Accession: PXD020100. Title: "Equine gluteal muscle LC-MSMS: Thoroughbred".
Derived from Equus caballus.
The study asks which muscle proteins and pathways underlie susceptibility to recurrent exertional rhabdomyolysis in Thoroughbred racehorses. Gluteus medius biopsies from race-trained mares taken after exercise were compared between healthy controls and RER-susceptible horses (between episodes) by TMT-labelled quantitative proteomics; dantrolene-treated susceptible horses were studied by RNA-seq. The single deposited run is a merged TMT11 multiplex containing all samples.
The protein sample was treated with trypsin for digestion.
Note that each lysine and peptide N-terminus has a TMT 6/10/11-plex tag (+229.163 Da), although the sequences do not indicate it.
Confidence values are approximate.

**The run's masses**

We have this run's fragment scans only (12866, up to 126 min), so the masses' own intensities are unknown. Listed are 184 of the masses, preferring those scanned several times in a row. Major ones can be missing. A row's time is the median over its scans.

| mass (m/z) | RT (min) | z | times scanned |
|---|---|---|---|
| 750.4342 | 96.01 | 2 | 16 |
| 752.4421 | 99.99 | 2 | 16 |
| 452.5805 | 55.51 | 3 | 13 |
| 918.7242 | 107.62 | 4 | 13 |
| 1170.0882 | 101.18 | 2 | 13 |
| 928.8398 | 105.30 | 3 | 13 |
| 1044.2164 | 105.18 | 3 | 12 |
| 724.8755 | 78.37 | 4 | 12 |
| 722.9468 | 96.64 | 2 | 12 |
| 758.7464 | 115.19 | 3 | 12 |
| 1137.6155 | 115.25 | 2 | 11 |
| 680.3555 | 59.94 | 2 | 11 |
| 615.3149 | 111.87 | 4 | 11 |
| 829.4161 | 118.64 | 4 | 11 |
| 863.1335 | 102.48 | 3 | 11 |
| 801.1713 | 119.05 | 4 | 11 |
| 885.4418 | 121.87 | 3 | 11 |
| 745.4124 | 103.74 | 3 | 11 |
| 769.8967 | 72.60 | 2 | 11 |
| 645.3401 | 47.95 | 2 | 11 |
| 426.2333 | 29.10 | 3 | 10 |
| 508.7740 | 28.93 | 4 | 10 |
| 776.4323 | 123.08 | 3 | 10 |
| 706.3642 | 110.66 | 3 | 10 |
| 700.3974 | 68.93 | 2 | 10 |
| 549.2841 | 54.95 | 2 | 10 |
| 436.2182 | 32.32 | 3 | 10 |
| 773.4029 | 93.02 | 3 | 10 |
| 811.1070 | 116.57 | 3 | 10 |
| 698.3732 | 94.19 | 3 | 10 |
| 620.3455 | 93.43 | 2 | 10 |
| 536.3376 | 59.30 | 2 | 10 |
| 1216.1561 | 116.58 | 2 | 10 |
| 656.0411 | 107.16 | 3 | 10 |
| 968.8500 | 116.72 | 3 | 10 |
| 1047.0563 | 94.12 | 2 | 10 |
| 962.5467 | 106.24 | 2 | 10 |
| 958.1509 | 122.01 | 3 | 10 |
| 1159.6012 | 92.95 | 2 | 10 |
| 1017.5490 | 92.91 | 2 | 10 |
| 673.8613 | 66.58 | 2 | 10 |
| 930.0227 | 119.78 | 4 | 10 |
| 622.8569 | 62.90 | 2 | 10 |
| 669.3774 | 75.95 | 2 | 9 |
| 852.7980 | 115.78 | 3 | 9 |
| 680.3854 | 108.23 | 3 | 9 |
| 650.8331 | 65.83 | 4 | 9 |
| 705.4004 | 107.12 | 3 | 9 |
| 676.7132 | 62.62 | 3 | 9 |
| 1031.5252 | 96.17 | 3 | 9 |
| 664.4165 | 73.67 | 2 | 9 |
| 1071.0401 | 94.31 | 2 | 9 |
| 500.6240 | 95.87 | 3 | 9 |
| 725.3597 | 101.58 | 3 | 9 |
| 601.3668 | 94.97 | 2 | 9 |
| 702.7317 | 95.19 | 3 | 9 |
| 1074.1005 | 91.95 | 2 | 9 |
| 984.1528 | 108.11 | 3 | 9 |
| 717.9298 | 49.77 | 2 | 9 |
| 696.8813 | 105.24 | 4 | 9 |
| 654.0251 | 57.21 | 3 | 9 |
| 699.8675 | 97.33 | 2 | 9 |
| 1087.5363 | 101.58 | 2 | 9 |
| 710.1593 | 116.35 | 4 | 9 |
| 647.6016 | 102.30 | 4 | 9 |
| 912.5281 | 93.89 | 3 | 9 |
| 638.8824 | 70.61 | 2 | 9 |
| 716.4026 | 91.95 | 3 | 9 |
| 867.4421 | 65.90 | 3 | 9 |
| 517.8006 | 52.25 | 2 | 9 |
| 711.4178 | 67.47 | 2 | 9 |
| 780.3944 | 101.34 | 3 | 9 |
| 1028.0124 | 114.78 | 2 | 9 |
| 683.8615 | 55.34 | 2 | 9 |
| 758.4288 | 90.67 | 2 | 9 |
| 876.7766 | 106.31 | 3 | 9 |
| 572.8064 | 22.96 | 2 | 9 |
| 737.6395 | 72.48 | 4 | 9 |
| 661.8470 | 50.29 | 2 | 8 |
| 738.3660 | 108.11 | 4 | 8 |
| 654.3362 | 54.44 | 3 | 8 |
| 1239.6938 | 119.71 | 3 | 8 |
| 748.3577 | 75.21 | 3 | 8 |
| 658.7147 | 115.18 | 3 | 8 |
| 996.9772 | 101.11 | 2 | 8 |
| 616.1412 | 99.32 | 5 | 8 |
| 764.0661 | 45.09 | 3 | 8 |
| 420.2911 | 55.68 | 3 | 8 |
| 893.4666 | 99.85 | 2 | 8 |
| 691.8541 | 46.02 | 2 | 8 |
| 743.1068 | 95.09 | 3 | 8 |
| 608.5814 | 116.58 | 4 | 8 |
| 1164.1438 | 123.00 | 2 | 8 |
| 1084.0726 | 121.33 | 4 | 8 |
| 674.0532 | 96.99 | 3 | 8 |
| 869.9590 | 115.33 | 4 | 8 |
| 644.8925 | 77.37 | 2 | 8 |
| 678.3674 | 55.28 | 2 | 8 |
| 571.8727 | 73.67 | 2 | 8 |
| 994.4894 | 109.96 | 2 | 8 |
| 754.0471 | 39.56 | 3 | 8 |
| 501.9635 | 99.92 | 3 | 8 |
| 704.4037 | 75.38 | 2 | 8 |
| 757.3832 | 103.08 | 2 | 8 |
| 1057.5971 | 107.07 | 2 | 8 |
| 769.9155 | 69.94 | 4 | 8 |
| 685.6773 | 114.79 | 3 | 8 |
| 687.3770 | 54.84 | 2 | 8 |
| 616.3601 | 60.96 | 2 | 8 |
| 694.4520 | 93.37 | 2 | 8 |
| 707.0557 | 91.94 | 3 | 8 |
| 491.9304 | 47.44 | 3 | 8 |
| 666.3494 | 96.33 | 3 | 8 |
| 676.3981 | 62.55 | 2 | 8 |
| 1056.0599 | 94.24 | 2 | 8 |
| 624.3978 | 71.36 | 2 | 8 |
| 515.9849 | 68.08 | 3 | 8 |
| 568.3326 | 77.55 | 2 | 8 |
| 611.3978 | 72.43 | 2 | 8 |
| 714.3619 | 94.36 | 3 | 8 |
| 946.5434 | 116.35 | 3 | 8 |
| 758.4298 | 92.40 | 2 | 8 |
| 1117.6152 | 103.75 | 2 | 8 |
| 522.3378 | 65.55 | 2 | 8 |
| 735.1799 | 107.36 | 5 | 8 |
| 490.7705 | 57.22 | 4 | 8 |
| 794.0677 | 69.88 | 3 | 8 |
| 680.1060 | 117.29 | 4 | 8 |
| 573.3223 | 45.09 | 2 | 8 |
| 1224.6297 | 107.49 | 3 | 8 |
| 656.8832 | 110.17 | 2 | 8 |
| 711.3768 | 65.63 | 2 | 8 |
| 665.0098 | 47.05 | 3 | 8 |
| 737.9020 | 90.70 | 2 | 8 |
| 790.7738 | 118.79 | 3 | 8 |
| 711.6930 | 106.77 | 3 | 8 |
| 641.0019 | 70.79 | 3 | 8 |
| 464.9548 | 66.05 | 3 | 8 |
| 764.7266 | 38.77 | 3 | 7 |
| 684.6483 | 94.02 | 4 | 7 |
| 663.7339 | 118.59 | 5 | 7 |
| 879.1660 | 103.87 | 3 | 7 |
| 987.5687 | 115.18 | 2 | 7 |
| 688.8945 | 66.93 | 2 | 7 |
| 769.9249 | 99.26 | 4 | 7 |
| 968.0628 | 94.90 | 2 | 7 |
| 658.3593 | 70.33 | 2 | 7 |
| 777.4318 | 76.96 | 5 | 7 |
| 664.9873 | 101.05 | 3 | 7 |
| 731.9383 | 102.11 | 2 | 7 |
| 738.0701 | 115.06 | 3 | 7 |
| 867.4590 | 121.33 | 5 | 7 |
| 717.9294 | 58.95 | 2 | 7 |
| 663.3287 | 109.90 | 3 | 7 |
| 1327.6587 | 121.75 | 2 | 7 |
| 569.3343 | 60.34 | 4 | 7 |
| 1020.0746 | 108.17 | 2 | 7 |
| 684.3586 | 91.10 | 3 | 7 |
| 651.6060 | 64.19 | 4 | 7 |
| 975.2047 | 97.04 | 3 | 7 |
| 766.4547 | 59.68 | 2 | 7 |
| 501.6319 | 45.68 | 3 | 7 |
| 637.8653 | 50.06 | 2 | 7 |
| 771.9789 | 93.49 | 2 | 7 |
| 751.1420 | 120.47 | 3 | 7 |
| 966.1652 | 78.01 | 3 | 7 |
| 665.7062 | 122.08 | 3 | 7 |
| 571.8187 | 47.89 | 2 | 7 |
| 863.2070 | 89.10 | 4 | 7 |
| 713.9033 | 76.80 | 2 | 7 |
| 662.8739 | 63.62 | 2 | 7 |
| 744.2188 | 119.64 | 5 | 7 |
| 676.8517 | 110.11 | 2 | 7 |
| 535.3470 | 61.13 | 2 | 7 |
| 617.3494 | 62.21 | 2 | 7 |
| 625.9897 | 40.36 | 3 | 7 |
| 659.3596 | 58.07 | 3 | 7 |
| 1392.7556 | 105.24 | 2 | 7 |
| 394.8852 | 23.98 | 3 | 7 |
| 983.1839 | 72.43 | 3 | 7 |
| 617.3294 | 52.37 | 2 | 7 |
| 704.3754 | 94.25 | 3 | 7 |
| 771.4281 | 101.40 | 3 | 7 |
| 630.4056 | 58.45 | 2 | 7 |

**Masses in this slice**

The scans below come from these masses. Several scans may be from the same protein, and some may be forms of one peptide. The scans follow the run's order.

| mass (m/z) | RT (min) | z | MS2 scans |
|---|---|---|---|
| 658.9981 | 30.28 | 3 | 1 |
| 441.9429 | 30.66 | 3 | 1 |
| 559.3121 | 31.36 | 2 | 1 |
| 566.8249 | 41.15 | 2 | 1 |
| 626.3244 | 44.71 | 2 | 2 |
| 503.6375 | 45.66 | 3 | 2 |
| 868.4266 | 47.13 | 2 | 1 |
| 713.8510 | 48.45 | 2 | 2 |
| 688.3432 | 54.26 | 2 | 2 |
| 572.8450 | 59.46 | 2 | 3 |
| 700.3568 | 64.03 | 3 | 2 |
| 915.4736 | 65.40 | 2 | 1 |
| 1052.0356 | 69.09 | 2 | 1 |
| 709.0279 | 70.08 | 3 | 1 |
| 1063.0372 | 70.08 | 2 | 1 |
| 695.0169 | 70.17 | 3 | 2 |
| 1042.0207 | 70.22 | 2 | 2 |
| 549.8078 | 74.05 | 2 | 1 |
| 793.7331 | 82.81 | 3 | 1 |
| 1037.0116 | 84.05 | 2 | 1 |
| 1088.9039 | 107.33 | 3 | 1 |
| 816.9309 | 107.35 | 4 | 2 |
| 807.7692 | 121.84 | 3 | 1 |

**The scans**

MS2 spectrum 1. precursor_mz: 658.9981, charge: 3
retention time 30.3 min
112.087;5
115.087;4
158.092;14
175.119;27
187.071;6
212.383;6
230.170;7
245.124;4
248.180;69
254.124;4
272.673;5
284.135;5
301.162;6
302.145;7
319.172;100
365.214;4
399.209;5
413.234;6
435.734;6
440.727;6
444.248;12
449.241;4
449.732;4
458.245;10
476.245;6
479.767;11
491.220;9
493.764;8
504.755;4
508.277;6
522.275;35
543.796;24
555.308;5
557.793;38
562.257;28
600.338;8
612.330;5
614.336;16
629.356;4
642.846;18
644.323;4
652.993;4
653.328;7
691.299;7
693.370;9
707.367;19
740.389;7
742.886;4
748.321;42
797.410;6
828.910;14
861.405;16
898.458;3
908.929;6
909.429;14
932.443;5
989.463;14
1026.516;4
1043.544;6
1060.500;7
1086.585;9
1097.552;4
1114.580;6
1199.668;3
Top hit: GREGQGTAGALGEAGDGSR
Confidence: confident
Other candidates: none
Interpreted peaks:
y1: 175.119
y3: 319.172
y5: 491.220
y6: 562.257
y7: 691.299
y8: 748.321
y9: 861.405
y10: 932.443
y11: 989.463
y12: 1060.500
b4: 629.356
b7²⁺: 458.245
b8²⁺: 493.764
b9: 1043.544
b9²⁺: 522.275
b10: 1114.580
b10²⁺: 557.793
b11²⁺: 614.336
b12²⁺: 642.846
b13²⁺: 707.367
b14²⁺: 742.886
b16²⁺: 828.910
y1-NH3: 158.092
y2-NH3: 245.124
y3-H2O: 301.162
y3-NH3: 302.145
b3-NH3: 555.308
b4-NH3: 612.330
b5-NH3: 740.389
b6-NH3: 797.410
b6-NH3²⁺: 399.209
b7-NH3: 898.458
b7-H2O²⁺: 449.241
b7-NH3²⁺: 449.732
b9-NH3: 1026.516
b10-NH3: 1097.552
a10: 1086.585
prec-H2O³⁺: 652.993
prec-NH3³⁺: 653.328
EG internal: 187.071
immonium R-NH3: 112.087
tag ion: 230.170

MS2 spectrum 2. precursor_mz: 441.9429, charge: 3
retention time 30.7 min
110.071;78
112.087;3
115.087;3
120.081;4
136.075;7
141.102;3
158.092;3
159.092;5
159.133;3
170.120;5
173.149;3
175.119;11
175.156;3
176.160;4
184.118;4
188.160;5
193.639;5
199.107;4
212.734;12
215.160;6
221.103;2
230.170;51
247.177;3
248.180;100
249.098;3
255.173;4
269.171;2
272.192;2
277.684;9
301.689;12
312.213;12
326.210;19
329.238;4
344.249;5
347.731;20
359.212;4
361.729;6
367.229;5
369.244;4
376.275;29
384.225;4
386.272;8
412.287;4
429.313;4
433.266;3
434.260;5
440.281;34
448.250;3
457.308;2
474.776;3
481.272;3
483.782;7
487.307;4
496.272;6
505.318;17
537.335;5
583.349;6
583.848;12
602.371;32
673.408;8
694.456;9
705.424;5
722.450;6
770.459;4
Top hit: RAPPAPEK
Confidence: confident
Other candidates: none
Interpreted peaks:
y1: 376.275
y2: 505.318
y3: 602.371
y3²⁺: 301.689
y4: 673.408
y5: 770.459
y6²⁺: 434.260
b1: 386.272
b1²⁺: 193.639
b2: 457.308
b3²⁺: 277.684
b4²⁺: 326.210
b5: 722.450
b5²⁺: 361.729
b7²⁺: 474.776
y2-H2O: 487.307
b2-NH3: 440.281
b3-NH3: 537.335
b3-NH3²⁺: 269.171
b5-NH3: 705.424
a2: 429.313
a5: 694.456
immonium R-NH3: 112.087
tag ion: 230.170

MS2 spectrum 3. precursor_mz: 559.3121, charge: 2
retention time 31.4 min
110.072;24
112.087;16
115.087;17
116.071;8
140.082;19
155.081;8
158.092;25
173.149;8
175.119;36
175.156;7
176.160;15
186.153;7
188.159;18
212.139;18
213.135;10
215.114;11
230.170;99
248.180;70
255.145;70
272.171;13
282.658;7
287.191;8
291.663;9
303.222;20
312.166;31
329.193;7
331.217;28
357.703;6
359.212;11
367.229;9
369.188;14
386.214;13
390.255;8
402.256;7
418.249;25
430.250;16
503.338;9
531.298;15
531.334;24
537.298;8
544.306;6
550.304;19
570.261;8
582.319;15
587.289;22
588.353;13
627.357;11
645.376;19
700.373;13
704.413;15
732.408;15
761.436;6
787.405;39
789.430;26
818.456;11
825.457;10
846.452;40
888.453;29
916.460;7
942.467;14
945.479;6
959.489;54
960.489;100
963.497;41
Top hit: TSLGGSGGPR
Confidence: confident
Other candidates: none
Interpreted peaks:
y1: 175.119
y2: 272.171
y3: 329.193
y4: 386.214
y7: 587.289
y8: 700.373
y9: 787.405
b1: 331.217
b2: 418.249
b3: 531.334
b4: 588.353
b5: 645.376
b6: 732.408
b7: 789.430
b8: 846.452
y1-NH3: 158.092
y2-NH3: 255.145
y3-NH3: 312.166
y4-NH3: 369.188
y7-NH3: 570.261
a1: 303.222
a2: 390.255
a3: 503.338
a6: 704.413
a7: 761.436
a8: 818.456
prec-H2O²⁺: 550.304
GP internal: 155.081
immonium R-NH3: 112.087
tag ion: 230.170

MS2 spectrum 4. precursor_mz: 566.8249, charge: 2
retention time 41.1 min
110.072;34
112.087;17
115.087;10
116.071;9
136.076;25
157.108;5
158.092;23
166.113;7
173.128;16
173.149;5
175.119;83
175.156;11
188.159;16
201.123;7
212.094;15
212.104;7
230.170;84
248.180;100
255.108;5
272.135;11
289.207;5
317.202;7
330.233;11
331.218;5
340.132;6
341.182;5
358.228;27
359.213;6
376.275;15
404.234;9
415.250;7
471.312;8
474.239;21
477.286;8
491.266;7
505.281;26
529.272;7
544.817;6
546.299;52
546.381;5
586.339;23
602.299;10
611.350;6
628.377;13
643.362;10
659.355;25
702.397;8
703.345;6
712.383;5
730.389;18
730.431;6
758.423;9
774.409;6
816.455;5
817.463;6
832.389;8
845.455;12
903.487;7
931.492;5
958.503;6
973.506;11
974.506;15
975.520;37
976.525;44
Top hit: SSTPGVSIR
Confidence: confident
Other candidates: none
Interpreted peaks:
y1: 175.119
y6: 628.377
y8: 816.455
b1: 317.202
b2: 404.234
b3: 505.281
b5: 659.355
b6: 758.423
b7: 845.455
y1-H2O: 157.108
y1-NH3: 158.092
y6-NH3: 611.350
a1: 289.207
a3: 477.286
a6: 730.431
a7: 817.463
PGVS internal: 341.182
immonium R-NH3: 112.087
tag ion: 230.170

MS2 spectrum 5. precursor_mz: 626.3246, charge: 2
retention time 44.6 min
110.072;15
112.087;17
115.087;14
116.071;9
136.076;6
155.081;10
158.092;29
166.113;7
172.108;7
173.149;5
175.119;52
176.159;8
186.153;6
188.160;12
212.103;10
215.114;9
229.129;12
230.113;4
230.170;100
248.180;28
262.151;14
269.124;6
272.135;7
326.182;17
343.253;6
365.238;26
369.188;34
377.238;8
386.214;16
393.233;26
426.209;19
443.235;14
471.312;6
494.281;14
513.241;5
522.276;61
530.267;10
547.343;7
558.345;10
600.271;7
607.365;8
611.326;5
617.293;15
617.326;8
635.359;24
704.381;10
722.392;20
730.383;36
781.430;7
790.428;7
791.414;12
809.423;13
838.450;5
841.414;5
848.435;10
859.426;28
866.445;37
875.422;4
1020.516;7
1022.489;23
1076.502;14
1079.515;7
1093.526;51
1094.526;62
Top hit: YEISSGPGGR
Confidence: confident
Other candidates: none
Interpreted peaks:
y1: 175.119
y4: 386.214
y5: 443.235
y6: 530.267
y7: 617.293
y8: 730.383
y9: 859.426
b1: 393.233
b2: 522.276
b3: 635.359
b4: 722.392
b5: 809.423
b6: 866.445
b8: 1020.516
y1-NH3: 158.092
y2-NH3: 215.114
y3-NH3: 272.135
y4-NH3: 369.188
y5-NH3: 426.209
y6-NH3: 513.241
y7-NH3: 600.271
y9-H2O: 841.414
b4-H2O: 704.381
b5-H2O: 791.414
b6-H2O: 848.435
a1: 365.238
a2: 494.281
a3: 607.365
a5: 781.430
a6: 838.450
prec-H2O²⁺: 617.326
GP internal: 155.081
GPG internal: 212.103
GPGG internal: 269.124
immonium R-NH3: 112.087
immonium Y: 136.076
tag ion: 230.170

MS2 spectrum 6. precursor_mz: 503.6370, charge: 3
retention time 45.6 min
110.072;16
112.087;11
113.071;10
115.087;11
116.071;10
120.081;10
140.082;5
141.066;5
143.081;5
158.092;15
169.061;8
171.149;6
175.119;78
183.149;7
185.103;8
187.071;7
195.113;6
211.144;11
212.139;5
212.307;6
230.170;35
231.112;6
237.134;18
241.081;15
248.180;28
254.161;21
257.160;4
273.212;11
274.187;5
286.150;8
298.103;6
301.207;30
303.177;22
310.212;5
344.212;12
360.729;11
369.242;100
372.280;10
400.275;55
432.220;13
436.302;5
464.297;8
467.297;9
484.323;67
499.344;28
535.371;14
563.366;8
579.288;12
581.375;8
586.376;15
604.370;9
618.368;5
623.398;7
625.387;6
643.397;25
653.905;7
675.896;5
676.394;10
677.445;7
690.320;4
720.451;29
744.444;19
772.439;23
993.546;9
Top hit: AVVSGEPRPLVR
Confidence: confident
Other candidates: none
Interpreted peaks:
y1: 175.119
y2: 274.187
y4: 484.323
y6²⁺: 369.242
b1: 301.207
b2: 400.275
b3: 499.344
b4: 586.376
b5: 643.397
b6: 772.439
b10²⁺: 618.368
y1-NH3: 158.092
y2-NH3: 257.160
y4-NH3: 467.297
y5-NH3: 623.398
y6-NH3: 720.451
y6-NH3²⁺: 360.729
y9-NH3: 993.546
b5-H2O: 625.387
a1: 273.212
a2: 372.280
a6: 744.444
GE-H2O internal: 169.061
PL-CO internal: 183.149
GE internal: 187.071
PL internal: 211.144
PR internal: 254.161
PLV internal: 310.212
PRPL internal: 464.297
PRPLV internal: 563.366
immonium R-NH3: 112.087
tag ion: 230.170

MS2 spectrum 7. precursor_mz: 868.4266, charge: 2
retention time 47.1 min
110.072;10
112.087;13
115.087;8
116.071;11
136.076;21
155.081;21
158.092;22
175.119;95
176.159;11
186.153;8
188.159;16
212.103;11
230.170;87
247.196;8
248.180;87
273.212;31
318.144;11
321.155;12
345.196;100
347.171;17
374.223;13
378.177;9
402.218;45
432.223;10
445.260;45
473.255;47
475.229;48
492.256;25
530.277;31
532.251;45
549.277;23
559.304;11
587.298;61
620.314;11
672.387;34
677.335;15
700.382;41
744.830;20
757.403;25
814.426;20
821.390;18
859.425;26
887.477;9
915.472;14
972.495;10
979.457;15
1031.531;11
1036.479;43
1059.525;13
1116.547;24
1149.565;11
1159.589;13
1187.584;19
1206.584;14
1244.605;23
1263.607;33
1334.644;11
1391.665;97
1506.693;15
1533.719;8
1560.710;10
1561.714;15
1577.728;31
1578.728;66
Top hit: DGAGGLGGTGSGAGPGYR
Confidence: confident
Other candidates: none
Interpreted peaks:
y1: 175.119
y4: 492.256
y5: 549.277
y6: 620.314
y7: 677.335
y9: 821.390
y11: 979.457
y12: 1036.479
y13: 1149.565
y14: 1206.584
y15: 1263.607
y16: 1334.644
y17: 1391.665
b1: 345.196
b2: 402.218
b3: 473.255
b4: 530.277
b5: 587.298
b6: 700.382
b7: 757.403
b8: 814.426
b9: 915.472
b10: 972.495
b11: 1059.525
b12: 1116.547
b13: 1187.584
b14: 1244.605
y1-NH3: 158.092
y2-NH3: 321.155
y3-NH3: 378.177
y4-NH3: 475.229
y5-NH3: 532.251
a2: 374.223
a3: 445.260
a5: 559.304
a6: 672.387
a9: 887.477
a11: 1031.531
a13: 1159.589
prec-H2O²⁺: 859.425
GP internal: 155.081
GPG internal: 212.103
PGY internal: 318.144
immonium R-NH3: 112.087
immonium Y: 136.076
tag ion: 230.170

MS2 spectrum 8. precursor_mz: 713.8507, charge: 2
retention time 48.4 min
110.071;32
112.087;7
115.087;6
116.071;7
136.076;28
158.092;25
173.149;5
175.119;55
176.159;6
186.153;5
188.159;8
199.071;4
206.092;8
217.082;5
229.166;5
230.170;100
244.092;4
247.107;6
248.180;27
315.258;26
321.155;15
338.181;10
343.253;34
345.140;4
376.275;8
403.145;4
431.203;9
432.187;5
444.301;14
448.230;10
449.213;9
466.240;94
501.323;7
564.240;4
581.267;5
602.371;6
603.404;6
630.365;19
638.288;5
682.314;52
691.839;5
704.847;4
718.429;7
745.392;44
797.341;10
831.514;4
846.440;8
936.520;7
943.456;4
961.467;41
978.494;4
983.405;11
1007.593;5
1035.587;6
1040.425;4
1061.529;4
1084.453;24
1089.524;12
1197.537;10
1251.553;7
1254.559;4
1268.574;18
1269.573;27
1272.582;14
Top hit: LTGEDTDQYR
Confidence: confident
Other candidates: none
Interpreted peaks:
y1: 175.119
y2: 338.181
y3: 466.240
y4: 581.267
y5: 682.314
y6: 797.341
y8: 983.405
y9: 1084.453
b1: 343.253
b2: 444.301
b3: 501.323
b4: 630.365
b5: 745.392
b6: 846.440
b7: 961.467
b8: 1089.524
y1-NH3: 158.092
y2-NH3: 321.155
y3-H2O: 448.230
y3-NH3: 449.213
y4-NH3: 564.240
b7-H2O: 943.456
a1: 315.258
a4: 602.371
a8: 1061.529
prec-H2O²⁺: 704.847
DT-H2O internal: 199.071
DT internal: 217.082
DQ internal: 244.092
TDQ internal: 345.140
TGED internal: 403.145
immonium R-NH3: 112.087
immonium Y: 136.076
tag ion: 230.170

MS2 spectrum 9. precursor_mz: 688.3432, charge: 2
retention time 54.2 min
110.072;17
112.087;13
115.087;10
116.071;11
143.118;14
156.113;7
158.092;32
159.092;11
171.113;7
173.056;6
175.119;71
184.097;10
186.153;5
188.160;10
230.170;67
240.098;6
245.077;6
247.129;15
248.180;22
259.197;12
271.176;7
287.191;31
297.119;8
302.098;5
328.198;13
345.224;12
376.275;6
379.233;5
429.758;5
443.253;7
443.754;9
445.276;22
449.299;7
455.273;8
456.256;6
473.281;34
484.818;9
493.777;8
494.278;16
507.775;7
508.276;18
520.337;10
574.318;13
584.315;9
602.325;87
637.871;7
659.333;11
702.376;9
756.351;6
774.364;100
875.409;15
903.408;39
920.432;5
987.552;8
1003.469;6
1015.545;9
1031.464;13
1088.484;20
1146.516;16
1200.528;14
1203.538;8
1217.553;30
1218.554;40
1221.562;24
Top hit: GWEGDEQGLR
Confidence: fairly confident
Other candidates: none
Interpreted peaks:
y1: 175.119
y3: 345.224
y4: 473.281
b1: 287.191
b4: 659.333
b5: 774.364
b6: 903.408
b7: 1031.464
b8: 1088.484
y1-NH3: 158.092
y2-NH3: 271.176
y3-NH3: 328.198
y4-H2O: 455.273
y4-NH3: 456.256
y5-H2O: 584.315
b5-H2O: 756.351
a1: 259.197
a2: 445.276
a3: 574.318
a6: 875.409
a7: 1003.469
GL-CO internal: 143.118
GL internal: 171.113
GD internal: 173.056
DE internal: 245.077
EGD internal: 302.098
immonium R-NH3: 112.087
immonium W: 159.092
tag ion: 230.170

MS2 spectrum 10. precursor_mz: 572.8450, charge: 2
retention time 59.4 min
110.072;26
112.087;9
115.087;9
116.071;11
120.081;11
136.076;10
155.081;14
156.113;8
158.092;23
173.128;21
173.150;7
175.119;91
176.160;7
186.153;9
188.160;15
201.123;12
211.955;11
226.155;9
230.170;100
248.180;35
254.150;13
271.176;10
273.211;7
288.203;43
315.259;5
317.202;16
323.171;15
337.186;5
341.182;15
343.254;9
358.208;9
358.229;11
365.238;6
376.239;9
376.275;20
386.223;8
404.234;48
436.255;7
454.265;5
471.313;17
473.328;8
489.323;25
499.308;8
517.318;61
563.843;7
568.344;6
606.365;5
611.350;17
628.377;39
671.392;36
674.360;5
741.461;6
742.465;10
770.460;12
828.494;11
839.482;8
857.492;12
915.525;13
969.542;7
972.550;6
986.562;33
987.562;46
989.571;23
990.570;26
Top hit: SSIPGVSIR
Confidence: confident
Other candidates: none
Interpreted peaks:
y1: 175.119
y2: 288.203
y6: 628.377
y7: 741.461
y8: 828.494
b1: 317.202
b2: 404.234
b3: 517.318
b5: 671.392
b6: 770.460
b7: 857.492
y1-NH3: 158.092
y2-NH3: 271.176
y3-NH3: 358.208
y6-NH3: 611.350
b2-H2O: 386.223
b3-H2O: 499.308
b7-H2O: 839.482
a2: 376.239
a3: 489.323
a6: 742.465
prec-H2O²⁺: 563.843
PG internal: 155.081
SI-CO internal: 173.128
SI internal: 201.123
PGV internal: 254.150
PGVS internal: 341.182
PGVSI internal: 454.265
immonium R-NH3: 112.087
tag ion: 230.170

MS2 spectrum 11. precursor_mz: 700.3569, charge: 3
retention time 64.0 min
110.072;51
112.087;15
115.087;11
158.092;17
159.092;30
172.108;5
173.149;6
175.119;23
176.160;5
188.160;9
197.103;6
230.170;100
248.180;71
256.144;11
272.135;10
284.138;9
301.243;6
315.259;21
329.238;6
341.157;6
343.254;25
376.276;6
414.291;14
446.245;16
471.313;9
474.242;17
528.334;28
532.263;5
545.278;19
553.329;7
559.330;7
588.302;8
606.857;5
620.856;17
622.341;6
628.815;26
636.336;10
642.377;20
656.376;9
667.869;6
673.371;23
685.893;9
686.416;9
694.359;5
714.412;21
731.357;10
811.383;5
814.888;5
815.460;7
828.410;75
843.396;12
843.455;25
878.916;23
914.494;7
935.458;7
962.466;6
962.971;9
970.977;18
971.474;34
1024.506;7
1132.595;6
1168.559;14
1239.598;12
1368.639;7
Top hit: LAGGWEAGSGRPWAGGAGGR
Confidence: confident
Other candidates: none
Interpreted peaks:
y1: 175.119
y6: 474.242
y7: 545.278
y8: 731.357
y9: 828.410
y14²⁺: 628.815
y17²⁺: 814.888
y18²⁺: 843.396
y19²⁺: 878.916
b1: 343.254
b2: 414.291
b3: 471.313
b4: 528.334
b5: 714.412
b6: 843.455
b7: 914.494
b11²⁺: 636.336
y1-NH3: 158.092
y3-NH3: 272.135
y9-NH3: 811.383
y11-NH3: 1024.506
y13-NH3: 1168.559
y14-NH3: 1239.598
y15-NH3: 1368.639
a1: 315.259
a5: 686.416
a6: 815.460
prec-H2O³⁺: 694.359
PW-CO internal: 256.144
PW internal: 284.138
immonium R-NH3: 112.087
immonium W: 159.092
tag ion: 230.170

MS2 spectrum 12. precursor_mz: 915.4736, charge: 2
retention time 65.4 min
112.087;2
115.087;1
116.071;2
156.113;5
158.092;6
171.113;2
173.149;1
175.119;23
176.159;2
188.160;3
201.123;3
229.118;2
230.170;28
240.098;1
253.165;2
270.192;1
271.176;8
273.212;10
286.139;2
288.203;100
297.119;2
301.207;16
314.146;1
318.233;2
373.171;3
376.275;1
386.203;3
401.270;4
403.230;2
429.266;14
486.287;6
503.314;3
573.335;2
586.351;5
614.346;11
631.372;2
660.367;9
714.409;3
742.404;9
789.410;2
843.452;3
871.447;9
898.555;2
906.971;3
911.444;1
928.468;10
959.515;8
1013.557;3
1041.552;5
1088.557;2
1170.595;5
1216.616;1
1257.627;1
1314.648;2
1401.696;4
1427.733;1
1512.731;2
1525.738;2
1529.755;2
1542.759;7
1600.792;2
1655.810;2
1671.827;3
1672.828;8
Top hit: AQGQQEGLESGLDLR
Confidence: confident
Other candidates: none
Interpreted peaks:
y1: 175.119
y2: 288.203
y3: 403.230
y5: 573.335
y6: 660.367
y7: 789.410
y9: 959.515
y10: 1088.557
y11: 1216.616
y13: 1401.696
y14: 1529.755
b1: 301.207
b2: 429.266
b3: 486.287
b4: 614.346
b5: 742.404
b6: 871.447
b7: 928.468
b8: 1041.552
b9: 1170.595
b10: 1257.627
b11: 1314.648
b12: 1427.733
b13: 1542.759
y1-NH3: 158.092
y2-H2O: 270.192
y2-NH3: 271.176
y3-NH3: 386.203
y14-NH3: 1512.731
b7-NH3: 911.444
b13-NH3: 1525.738
a1: 273.212
a2: 401.270
a4: 586.351
a5: 714.409
a6: 843.452
a8: 1013.557
prec-NH3²⁺: 906.971
GL internal: 171.113
LD-CO internal: 201.123
LD internal: 229.118
GLD internal: 286.139
QGQ internal: 314.146
SGLD internal: 373.171
immonium R-NH3: 112.087
tag ion: 230.170

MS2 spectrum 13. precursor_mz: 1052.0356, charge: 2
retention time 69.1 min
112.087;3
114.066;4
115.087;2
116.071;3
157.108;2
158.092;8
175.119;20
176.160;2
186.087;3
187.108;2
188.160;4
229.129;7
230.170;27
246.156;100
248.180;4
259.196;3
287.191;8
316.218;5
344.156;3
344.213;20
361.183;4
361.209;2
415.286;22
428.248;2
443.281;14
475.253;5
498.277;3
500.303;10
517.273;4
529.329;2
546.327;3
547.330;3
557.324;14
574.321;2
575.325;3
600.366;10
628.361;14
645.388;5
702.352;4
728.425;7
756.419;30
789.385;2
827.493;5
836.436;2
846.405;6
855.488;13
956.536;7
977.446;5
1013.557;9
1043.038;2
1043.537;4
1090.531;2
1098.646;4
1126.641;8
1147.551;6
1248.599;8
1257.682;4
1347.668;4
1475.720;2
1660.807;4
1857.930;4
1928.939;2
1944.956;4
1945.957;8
Top hit: GGVGGAQVTGLMGSGQGVDAR
Confidence: confident
Other candidates: none
Interpreted peaks:
y1: 175.119
y2: 246.156
y3: 361.183
y5: 517.273
y7: 702.352
y8: 789.385
y9: 846.405
y10: 977.446
y11: 1090.531
y12: 1147.551
y13: 1248.599
y14: 1347.668
y15: 1475.720
y18: 1660.807
b1: 287.191
b2: 344.213
b3: 443.281
b4: 500.303
b5: 557.324
b6: 628.361
b7: 756.419
b8: 855.488
b9: 956.536
b10: 1013.557
b11: 1126.641
b12: 1257.682
b19: 1857.930
y1-H2O: 157.108
y1-NH3: 158.092
y2-NH3: 229.129
y3-NH3: 344.156
a1: 259.196
a2: 316.218
a3: 415.286
a5: 529.329
a6: 600.366
a7: 728.425
a8: 827.493
a11: 1098.646
prec-H2O²⁺: 1043.038
prec-NH3²⁺: 1043.537
GQ internal: 186.087
immonium R-NH3: 112.087
tag ion: 230.170

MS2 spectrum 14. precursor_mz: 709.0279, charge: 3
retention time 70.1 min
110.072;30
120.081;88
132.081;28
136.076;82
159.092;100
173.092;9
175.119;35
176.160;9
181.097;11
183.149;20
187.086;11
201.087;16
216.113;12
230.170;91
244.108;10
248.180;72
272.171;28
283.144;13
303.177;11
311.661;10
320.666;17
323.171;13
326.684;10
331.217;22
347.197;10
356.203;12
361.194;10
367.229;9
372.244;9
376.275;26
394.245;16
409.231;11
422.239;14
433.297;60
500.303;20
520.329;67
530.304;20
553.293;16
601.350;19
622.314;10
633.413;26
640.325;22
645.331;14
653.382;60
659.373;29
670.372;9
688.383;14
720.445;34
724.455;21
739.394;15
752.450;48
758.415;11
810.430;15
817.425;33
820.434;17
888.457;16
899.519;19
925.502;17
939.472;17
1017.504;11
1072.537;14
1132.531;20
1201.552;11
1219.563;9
Top hit: AAQTSEAEDSWSLSGK
Confidence: confident
Other candidates: none
Interpreted peaks:
y1: 376.275
y2: 433.297
y3: 520.329
y4: 633.413
y5: 720.445
b2: 372.244
b3: 500.303
b4: 601.350
b5: 688.383
b6: 817.425
b7: 888.457
b8: 1017.504
b9: 1132.531
b10: 1219.563
b5-H2O: 670.372
b10-H2O: 1201.552
immonium W: 159.092
tag ion: 230.170
Probable co-eluting peptide: HADSVAELGEQIDNLQR [z=3] - y1 175.119, y2 303.177, y4 530.304, b3 553.293, b4 640.325, y5 645.331, b5 739.394, y6 758.415, b6 810.430, b7 939.472, y9 1072.537

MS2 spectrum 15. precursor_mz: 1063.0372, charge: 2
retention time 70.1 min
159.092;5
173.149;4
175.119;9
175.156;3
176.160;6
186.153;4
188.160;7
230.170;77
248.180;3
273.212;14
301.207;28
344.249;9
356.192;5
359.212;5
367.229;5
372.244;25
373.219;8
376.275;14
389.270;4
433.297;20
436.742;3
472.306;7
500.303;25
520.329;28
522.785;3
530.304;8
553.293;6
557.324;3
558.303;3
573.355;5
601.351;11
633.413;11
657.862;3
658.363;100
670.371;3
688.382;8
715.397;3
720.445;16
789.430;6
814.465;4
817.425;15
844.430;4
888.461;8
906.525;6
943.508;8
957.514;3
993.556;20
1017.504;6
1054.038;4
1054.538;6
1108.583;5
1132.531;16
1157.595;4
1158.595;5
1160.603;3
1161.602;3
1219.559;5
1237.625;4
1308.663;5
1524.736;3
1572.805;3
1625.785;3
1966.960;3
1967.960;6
The same neutral mass as scan 14, at another charge and at about the same time. The peaks in common include scan 14's b8, b9, b10, y1, y2, y3, y4 and y5.
Top hit: AAQTSEAEDSWSLSGK
Confidence: confident
Other candidates: none
Interpreted peaks:
y1: 376.275
y2: 433.297
y3: 520.329
y4: 633.413
y5: 720.445
y6: 906.525
y7: 993.556
y8: 1108.583
y9: 1237.625
y10: 1308.663
y12: 1524.736
y13: 1625.785
b1: 301.207
b2: 372.244
b3: 500.303
b4: 601.351
b5: 688.382
b6: 817.425
b7: 888.461
b8: 1017.504
b9: 1132.531
b10: 1219.559
b5-H2O: 670.371
a1: 273.212
a2: 344.249
a3: 472.306
a4: 573.355
a6: 789.430
prec-H2O²⁺: 1054.038
prec-NH3²⁺: 1054.538
immonium W: 159.092
tag ion: 230.170

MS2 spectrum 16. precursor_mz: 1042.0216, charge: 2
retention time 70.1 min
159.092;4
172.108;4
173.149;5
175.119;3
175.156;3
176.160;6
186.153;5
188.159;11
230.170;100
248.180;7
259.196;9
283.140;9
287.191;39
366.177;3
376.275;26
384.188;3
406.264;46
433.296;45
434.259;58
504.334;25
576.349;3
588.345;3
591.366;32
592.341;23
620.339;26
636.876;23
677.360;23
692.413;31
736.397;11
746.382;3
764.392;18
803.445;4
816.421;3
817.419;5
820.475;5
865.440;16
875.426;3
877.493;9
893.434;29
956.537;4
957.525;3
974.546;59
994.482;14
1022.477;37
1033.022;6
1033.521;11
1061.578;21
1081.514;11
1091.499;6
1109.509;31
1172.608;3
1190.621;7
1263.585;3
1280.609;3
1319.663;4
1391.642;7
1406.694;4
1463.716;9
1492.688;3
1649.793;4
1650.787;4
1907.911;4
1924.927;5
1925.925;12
Top hit: GFWGSEESPGQTSAGK
Confidence: confident
Other candidates: none
Interpreted peaks:
y1: 376.275
y2: 433.296
y3: 504.334
y4: 591.366
y5: 692.413
y6: 820.475
y7: 877.493
y8: 974.546
y9: 1061.578
y10: 1190.621
y11: 1319.663
y12: 1406.694
y13: 1463.716
y14: 1649.793
b1: 287.191
b2: 434.259
b3: 620.339
b4: 677.360
b5: 764.392
b6: 893.434
b7: 1022.477
b8: 1109.509
b10: 1263.585
b11: 1391.642
b12: 1492.688
y6-NH3: 803.445
y8-H2O: 956.537
y8-NH3: 957.525
y10-H2O: 1172.608
b5-H2O: 746.382
b6-H2O: 875.426
b8-H2O: 1091.499
a1: 259.196
a2: 406.264
a3: 592.341
a5: 736.397
a6: 865.440
a7: 994.482
a8: 1081.514
prec-H2O²⁺: 1033.022
prec-NH3²⁺: 1033.521
PGQ internal: 283.140
PGQT internal: 384.188
immonium W: 159.092
tag ion: 230.170
y14+i: 1650.787

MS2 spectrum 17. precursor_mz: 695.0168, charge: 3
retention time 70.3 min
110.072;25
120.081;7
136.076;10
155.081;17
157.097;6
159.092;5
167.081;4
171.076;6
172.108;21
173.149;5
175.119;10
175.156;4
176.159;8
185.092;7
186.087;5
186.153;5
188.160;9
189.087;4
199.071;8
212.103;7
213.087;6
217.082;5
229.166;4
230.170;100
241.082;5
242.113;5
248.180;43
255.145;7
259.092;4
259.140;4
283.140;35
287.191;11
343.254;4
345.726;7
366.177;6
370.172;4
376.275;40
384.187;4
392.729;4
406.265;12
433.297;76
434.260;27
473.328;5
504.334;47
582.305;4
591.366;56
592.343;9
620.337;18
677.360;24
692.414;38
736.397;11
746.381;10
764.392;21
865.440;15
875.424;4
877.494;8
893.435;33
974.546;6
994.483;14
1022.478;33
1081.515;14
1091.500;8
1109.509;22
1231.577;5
The same neutral mass as scan 16, in a different charge state and at about the same time. Shared peaks include scan 16's b8, y1, y2, y3, y4, y5, y7 and y8.
Top hit: GFWGSEESPGQTSAGK
Confidence: confident
Other candidates: none
Interpreted peaks:
y1: 376.275
y2: 433.297
y3: 504.334
y4: 591.366
y5: 692.414
y7: 877.494
y8: 974.546
b1: 287.191
b2: 434.260
b3: 620.337
b4: 677.360
b5: 764.392
b6: 893.435
b7: 1022.478
b8: 1109.509
b5-H2O: 746.381
b6-H2O: 875.424
b8-H2O: 1091.500
a2: 406.265
a3: 592.343
a5: 736.397
a6: 865.440
a7: 994.483
a8: 1081.515
PG internal: 155.081
SP-CO internal: 157.097
SP-H2O internal: 167.081
TS-H2O internal: 171.076
SP internal: 185.092
GQ internal: 186.087
TS internal: 189.087
SE-H2O internal: 199.071
SE internal: 217.082
EE-H2O internal: 241.082
SPG internal: 242.113
EE internal: 259.092
PGQ internal: 283.140
SPGQ internal: 370.172
PGQT internal: 384.187
immonium F: 120.081
immonium W: 159.092
tag ion: 230.170

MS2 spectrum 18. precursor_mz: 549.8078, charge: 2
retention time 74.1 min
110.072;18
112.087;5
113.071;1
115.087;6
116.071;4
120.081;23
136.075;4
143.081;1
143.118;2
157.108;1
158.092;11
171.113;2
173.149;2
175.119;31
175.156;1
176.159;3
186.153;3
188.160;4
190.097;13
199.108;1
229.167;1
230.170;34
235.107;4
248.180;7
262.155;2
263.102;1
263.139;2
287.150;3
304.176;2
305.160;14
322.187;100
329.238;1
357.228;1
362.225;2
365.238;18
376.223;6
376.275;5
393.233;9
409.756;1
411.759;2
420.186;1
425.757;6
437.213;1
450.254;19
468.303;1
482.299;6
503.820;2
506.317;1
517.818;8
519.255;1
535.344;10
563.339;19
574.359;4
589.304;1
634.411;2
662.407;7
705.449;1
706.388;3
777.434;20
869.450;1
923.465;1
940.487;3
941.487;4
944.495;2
Top hit: YGIVDFR
Confidence: confident
Other candidates: none
Interpreted peaks:
y1: 175.119
y2: 322.187
y3: 437.213
y6: 706.388
b1: 393.233
b2: 450.254
b3: 563.339
b4: 662.407
b5: 777.434
y1-H2O: 157.108
y1-NH3: 158.092
y2-H2O: 304.176
y2-NH3: 305.160
y3-NH3: 420.186
y4-NH3: 519.255
a1: 365.238
a3: 535.344
a4: 634.411
GI-CO internal: 143.118
GI internal: 171.113
DF-CO internal: 235.107
DF internal: 263.102
immonium R-NH3: 112.087
immonium F: 120.081
immonium Y: 136.075
tag ion: 230.170

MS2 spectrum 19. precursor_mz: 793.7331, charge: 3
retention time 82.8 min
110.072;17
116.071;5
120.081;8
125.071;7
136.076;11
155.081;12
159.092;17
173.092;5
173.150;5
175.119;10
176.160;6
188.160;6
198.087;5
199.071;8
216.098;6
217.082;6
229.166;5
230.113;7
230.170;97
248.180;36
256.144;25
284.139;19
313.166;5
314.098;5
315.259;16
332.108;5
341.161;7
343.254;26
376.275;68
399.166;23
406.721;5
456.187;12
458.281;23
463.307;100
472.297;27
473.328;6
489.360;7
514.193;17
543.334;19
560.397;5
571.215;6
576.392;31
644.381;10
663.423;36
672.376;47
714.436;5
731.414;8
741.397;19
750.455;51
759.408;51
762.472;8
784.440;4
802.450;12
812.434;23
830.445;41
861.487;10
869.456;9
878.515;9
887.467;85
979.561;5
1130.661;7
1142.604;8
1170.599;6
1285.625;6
Top hit: IEAESAGPWDDTQSSLSK
Confidence: confident
Other candidates: none
Interpreted peaks:
y1: 376.275
y2: 463.307
y3: 576.392
y4: 663.423
y5: 750.455
y6: 878.515
y7: 979.561
b1: 343.254
b2: 472.297
b3: 543.334
b4: 672.376
b5: 759.408
b6: 830.445
b7: 887.467
b9: 1170.599
b10: 1285.625
y6-NH3: 861.487
b5-H2O: 741.397
b6-H2O: 812.434
b7-H2O: 869.456
a1: 315.259
a4: 644.381
a5: 731.414
a6: 802.450
a9: 1142.604
GP internal: 155.081
QS-H2O internal: 198.087
ES-H2O internal: 199.071
QS internal: 216.098
ES internal: 217.082
TQ internal: 230.113
PW-CO internal: 256.144
PW internal: 284.139
DDT-H2O internal: 314.098
DDT internal: 332.108
GPW internal: 341.161
PWD internal: 399.166
GPWD internal: 456.187
PWDD internal: 514.193
immonium W: 159.092
tag ion: 230.170

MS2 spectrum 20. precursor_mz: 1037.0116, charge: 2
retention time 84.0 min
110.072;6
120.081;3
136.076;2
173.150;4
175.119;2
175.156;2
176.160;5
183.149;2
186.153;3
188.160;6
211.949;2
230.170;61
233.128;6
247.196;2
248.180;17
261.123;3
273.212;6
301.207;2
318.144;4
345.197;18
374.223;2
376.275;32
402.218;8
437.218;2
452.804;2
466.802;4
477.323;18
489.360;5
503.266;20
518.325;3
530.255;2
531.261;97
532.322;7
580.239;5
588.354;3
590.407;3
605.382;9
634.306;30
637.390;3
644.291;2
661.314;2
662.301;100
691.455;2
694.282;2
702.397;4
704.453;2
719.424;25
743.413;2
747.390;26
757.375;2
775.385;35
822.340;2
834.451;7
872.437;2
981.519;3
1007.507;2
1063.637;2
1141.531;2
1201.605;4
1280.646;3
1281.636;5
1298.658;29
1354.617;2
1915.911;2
Top hit: DGEMIPYGFDNQTK
Confidence: confident
Other candidates: none
Interpreted peaks:
y1: 376.275
y2: 477.323
y3: 605.382
y4: 719.424
y5: 834.451
y6: 981.519
y8: 1201.605
y9: 1298.658
b1: 345.197
b2: 402.218
b3: 531.261
b4: 662.301
b5: 775.385
b6: 872.437
b10: 1354.617
y3-NH3: 588.354
y4-NH3: 702.397
y9-H2O: 1280.646
y9-NH3: 1281.636
b4-H2O: 644.291
b5-H2O: 757.375
a2: 374.223
a3: 503.266
a4: 634.306
a5: 747.390
PY-CO internal: 233.128
PY internal: 261.123
PYG internal: 318.144
PYGFD internal: 580.239
PYGFDN internal: 694.282
immonium F: 120.081
immonium Y: 136.076
tag ion: 230.170

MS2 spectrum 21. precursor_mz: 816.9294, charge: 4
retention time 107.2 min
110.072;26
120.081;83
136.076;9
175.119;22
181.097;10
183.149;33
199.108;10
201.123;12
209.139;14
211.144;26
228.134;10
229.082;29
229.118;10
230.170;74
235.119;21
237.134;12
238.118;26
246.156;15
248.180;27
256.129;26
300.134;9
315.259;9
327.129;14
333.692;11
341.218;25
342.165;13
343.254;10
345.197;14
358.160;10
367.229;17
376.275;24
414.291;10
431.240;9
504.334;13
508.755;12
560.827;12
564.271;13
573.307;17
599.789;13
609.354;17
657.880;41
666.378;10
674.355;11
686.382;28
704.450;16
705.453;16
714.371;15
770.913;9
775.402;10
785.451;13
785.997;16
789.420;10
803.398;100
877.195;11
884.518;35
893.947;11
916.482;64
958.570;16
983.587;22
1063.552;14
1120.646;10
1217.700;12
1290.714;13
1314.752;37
Top hit: VEDTEIFSTELDASAIPPHVVVPLTEAR
Confidence: confident
Other candidates: none
Interpreted peaks:
y1: 175.119
y2: 246.156
y6: 686.382
y7: 785.451
y8: 884.518
y9: 983.587
y10: 1120.646
y10²⁺: 560.827
y11: 1217.700
y11²⁺: 609.354
y12: 1314.752
y12²⁺: 657.880
b3: 573.307
b4: 674.355
b5: 803.398
b6: 916.482
b7: 1063.552
a5: 775.402
IP-CO internal: 183.149
LD-CO internal: 201.123
HV-CO internal: 209.139
IP internal: 211.144
LD internal: 229.118
PH internal: 235.119
HV internal: 237.134
ELD internal: 358.160
PPHV internal: 431.240
immonium H: 110.072
immonium F: 120.081
tag ion: 230.170

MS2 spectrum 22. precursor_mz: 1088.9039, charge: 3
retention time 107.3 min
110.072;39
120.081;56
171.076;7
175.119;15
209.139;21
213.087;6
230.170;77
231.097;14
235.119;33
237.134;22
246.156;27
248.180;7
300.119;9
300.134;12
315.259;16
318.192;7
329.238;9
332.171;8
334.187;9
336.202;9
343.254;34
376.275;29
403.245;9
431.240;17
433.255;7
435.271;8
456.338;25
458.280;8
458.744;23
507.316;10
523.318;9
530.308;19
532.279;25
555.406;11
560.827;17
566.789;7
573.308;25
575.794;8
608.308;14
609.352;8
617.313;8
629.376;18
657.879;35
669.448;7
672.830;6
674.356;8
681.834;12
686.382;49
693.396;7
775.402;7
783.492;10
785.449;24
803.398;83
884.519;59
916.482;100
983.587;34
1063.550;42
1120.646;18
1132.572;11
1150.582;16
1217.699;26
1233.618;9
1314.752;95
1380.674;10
Same neutral mass as scan 21, at another charge and at about the same time. Recurring here: scan 21's y8, y9, y10, y10²⁺, y11, y11²⁺, y12 and y12²⁺.
Top hit: VEDTEIFSTELDASAIPPHVVVPLTEAR
Confidence: confident
Other candidates: none
Interpreted peaks:
y1: 175.119
y2: 246.156
y6: 686.382
y7: 785.449
y8: 884.519
y9: 983.587
y10: 1120.646
y10²⁺: 560.827
y11: 1217.699
y11²⁺: 609.352
y12: 1314.752
y12²⁺: 657.879
b1: 329.238
b2: 458.280
b3: 573.308
b4: 674.356
b5: 803.398
b6: 916.482
b7: 1063.550
b8: 1150.582
b10: 1380.674
b8-H2O: 1132.572
b9-H2O: 1233.618
a5: 775.402
HV-CO internal: 209.139
TE-H2O internal: 213.087
TE internal: 231.097
PH internal: 235.119
HV internal: 237.134
PPH internal: 332.171
PHV internal: 334.187
HVV internal: 336.202
PPHV internal: 431.240
PHVV internal: 433.255
HVVV internal: 435.271
PPHVV internal: 530.308
PPHVVV internal: 629.376
immonium H: 110.072
immonium F: 120.081
tag ion: 230.170

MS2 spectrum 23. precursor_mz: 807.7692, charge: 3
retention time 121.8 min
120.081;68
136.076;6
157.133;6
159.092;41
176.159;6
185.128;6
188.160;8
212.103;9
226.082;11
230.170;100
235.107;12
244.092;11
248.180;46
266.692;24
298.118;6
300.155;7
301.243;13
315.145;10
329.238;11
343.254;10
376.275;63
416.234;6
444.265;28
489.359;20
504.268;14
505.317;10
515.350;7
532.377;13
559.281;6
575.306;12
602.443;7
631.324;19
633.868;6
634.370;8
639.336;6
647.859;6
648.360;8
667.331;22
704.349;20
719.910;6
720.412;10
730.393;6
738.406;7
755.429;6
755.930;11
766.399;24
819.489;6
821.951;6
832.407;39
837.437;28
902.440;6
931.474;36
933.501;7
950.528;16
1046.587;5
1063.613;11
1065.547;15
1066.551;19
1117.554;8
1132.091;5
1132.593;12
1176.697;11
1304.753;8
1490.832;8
Top hit: VDMEQVWQLLMTADRK
Confidence: confident
Other candidates: none
Interpreted peaks:
y1: 376.275
y2: 532.377
y2²⁺: 266.692
y5: 819.489
y6: 950.528
y7: 1063.613
y8: 1176.697
y9: 1304.753
y10: 1490.832
b1: 329.238
b2: 444.265
b3: 575.306
b4: 704.349
b5: 832.407
b6: 931.474
b7: 1117.554
y2-NH3: 515.350
y6-NH3: 933.501
y7-NH3: 1046.587
a1: 301.243
immonium W: 159.092
tag ion: 230.170

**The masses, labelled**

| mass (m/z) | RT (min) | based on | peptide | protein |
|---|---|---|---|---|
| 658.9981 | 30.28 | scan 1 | GREGQGTAGALGEAGDGSR | Immunoglobulin-like and fibronectin type III domain-containing protein 1 (A0A3Q2HDI2) |
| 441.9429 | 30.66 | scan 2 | RAPPAPEK | Immunoglobulin-like and fibronectin type III domain-containing protein 1 (A0A3Q2HDI2) |
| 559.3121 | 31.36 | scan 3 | TSLGGSGGPR | Immunoglobulin-like and fibronectin type III domain-containing protein 1 (A0A3Q2HDI2) |
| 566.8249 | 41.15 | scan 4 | SSTPGVSIR | a variant or close relative of Immunoglobulin-like and fibronectin type III domain-containing protein 1 (A0A3Q2HDI2) |
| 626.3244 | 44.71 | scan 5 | YEISSGPGGR | Immunoglobulin-like and fibronectin type III domain-containing protein 1 (A0A3Q2HDI2) |
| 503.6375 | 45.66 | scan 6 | AVVSGEPRPLVR | Immunoglobulin-like and fibronectin type III domain-containing protein 1 (A0A3Q2HDI2) |
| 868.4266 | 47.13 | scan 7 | DGAGGLGGTGSGAGPGYR | a variant or close relative of Immunoglobulin-like and fibronectin type III domain-containing protein 1 (A0A3Q2HDI2) |
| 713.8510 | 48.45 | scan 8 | LTGEDTDQYR | Immunoglobulin-like and fibronectin type III domain-containing protein 1 (A0A3Q2HDI2) |
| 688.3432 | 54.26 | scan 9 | GWEGDEQGLR | Immunoglobulin-like and fibronectin type III domain-containing protein 1 (A0A3Q2HDI2) |
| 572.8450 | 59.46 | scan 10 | SSIPGVSIR | Immunoglobulin-like and fibronectin type III domain-containing protein 1 (A0A3Q2HDI2) |
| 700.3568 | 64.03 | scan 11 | LAGGWEAGSGRPWAGGAGGR | Immunoglobulin-like and fibronectin type III domain-containing protein 1 (A0A3Q2HDI2) |
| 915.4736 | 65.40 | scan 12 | AQGQQEGLESGLDLR | Immunoglobulin-like and fibronectin type III domain-containing protein 1 (A0A3Q2HDI2) |
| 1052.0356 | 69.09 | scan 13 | GGVGGAQVTGLMGSGQGVDAR | Immunoglobulin-like and fibronectin type III domain-containing protein 1 (A0A3Q2HDI2) |
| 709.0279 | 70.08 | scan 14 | AAQTSEAEDSWSLSGK | Immunoglobulin-like and fibronectin type III domain-containing protein 1 (A0A3Q2HDI2) |
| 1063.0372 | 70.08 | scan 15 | AAQTSEAEDSWSLSGK | Immunoglobulin-like and fibronectin type III domain-containing protein 1 (A0A3Q2HDI2) |
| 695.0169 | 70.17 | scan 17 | GFWGSEESPGQTSAGK | Immunoglobulin-like and fibronectin type III domain-containing protein 1 (A0A3Q2HDI2) |
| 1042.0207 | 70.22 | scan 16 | GFWGSEESPGQTSAGK | Immunoglobulin-like and fibronectin type III domain-containing protein 1 (A0A3Q2HDI2) |
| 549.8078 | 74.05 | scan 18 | YGIVDFR | Immunoglobulin-like and fibronectin type III domain-containing protein 1 (A0A3Q2HDI2) |
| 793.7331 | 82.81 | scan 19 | IEAESAGPWDDTQSSLSK | Immunoglobulin-like and fibronectin type III domain-containing protein 1 (A0A3Q2HDI2) |
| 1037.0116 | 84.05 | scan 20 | DGEMIPYGFDNQTK | Immunoglobulin-like and fibronectin type III domain-containing protein 1 (A0A3Q2HDI2) |
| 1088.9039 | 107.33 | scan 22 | VEDTEIFSTELDASAIPPHVVVPLTEAR | Immunoglobulin-like and fibronectin type III domain-containing protein 1 (A0A3Q2HDI2) |
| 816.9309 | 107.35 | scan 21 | VEDTEIFSTELDASAIPPHVVVPLTEAR | Immunoglobulin-like and fibronectin type III domain-containing protein 1 (A0A3Q2HDI2) |
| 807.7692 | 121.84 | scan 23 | VDMEQVWQLLMTADRK | Immunoglobulin-like and fibronectin type III domain-containing protein 1 (A0A3Q2HDI2) |

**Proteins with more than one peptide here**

- Scans 1, 2, 3, 4, 5, 6, 7, 8, 9, 10, 11, 12, 13, 14, 15, 16, 17, 18, 19, 20, 21, 22 and 23: 20 peptides of Immunoglobulin-like and fibronectin type III domain-containing protein 1 (A0A3Q2HDI2) or of its close relatives.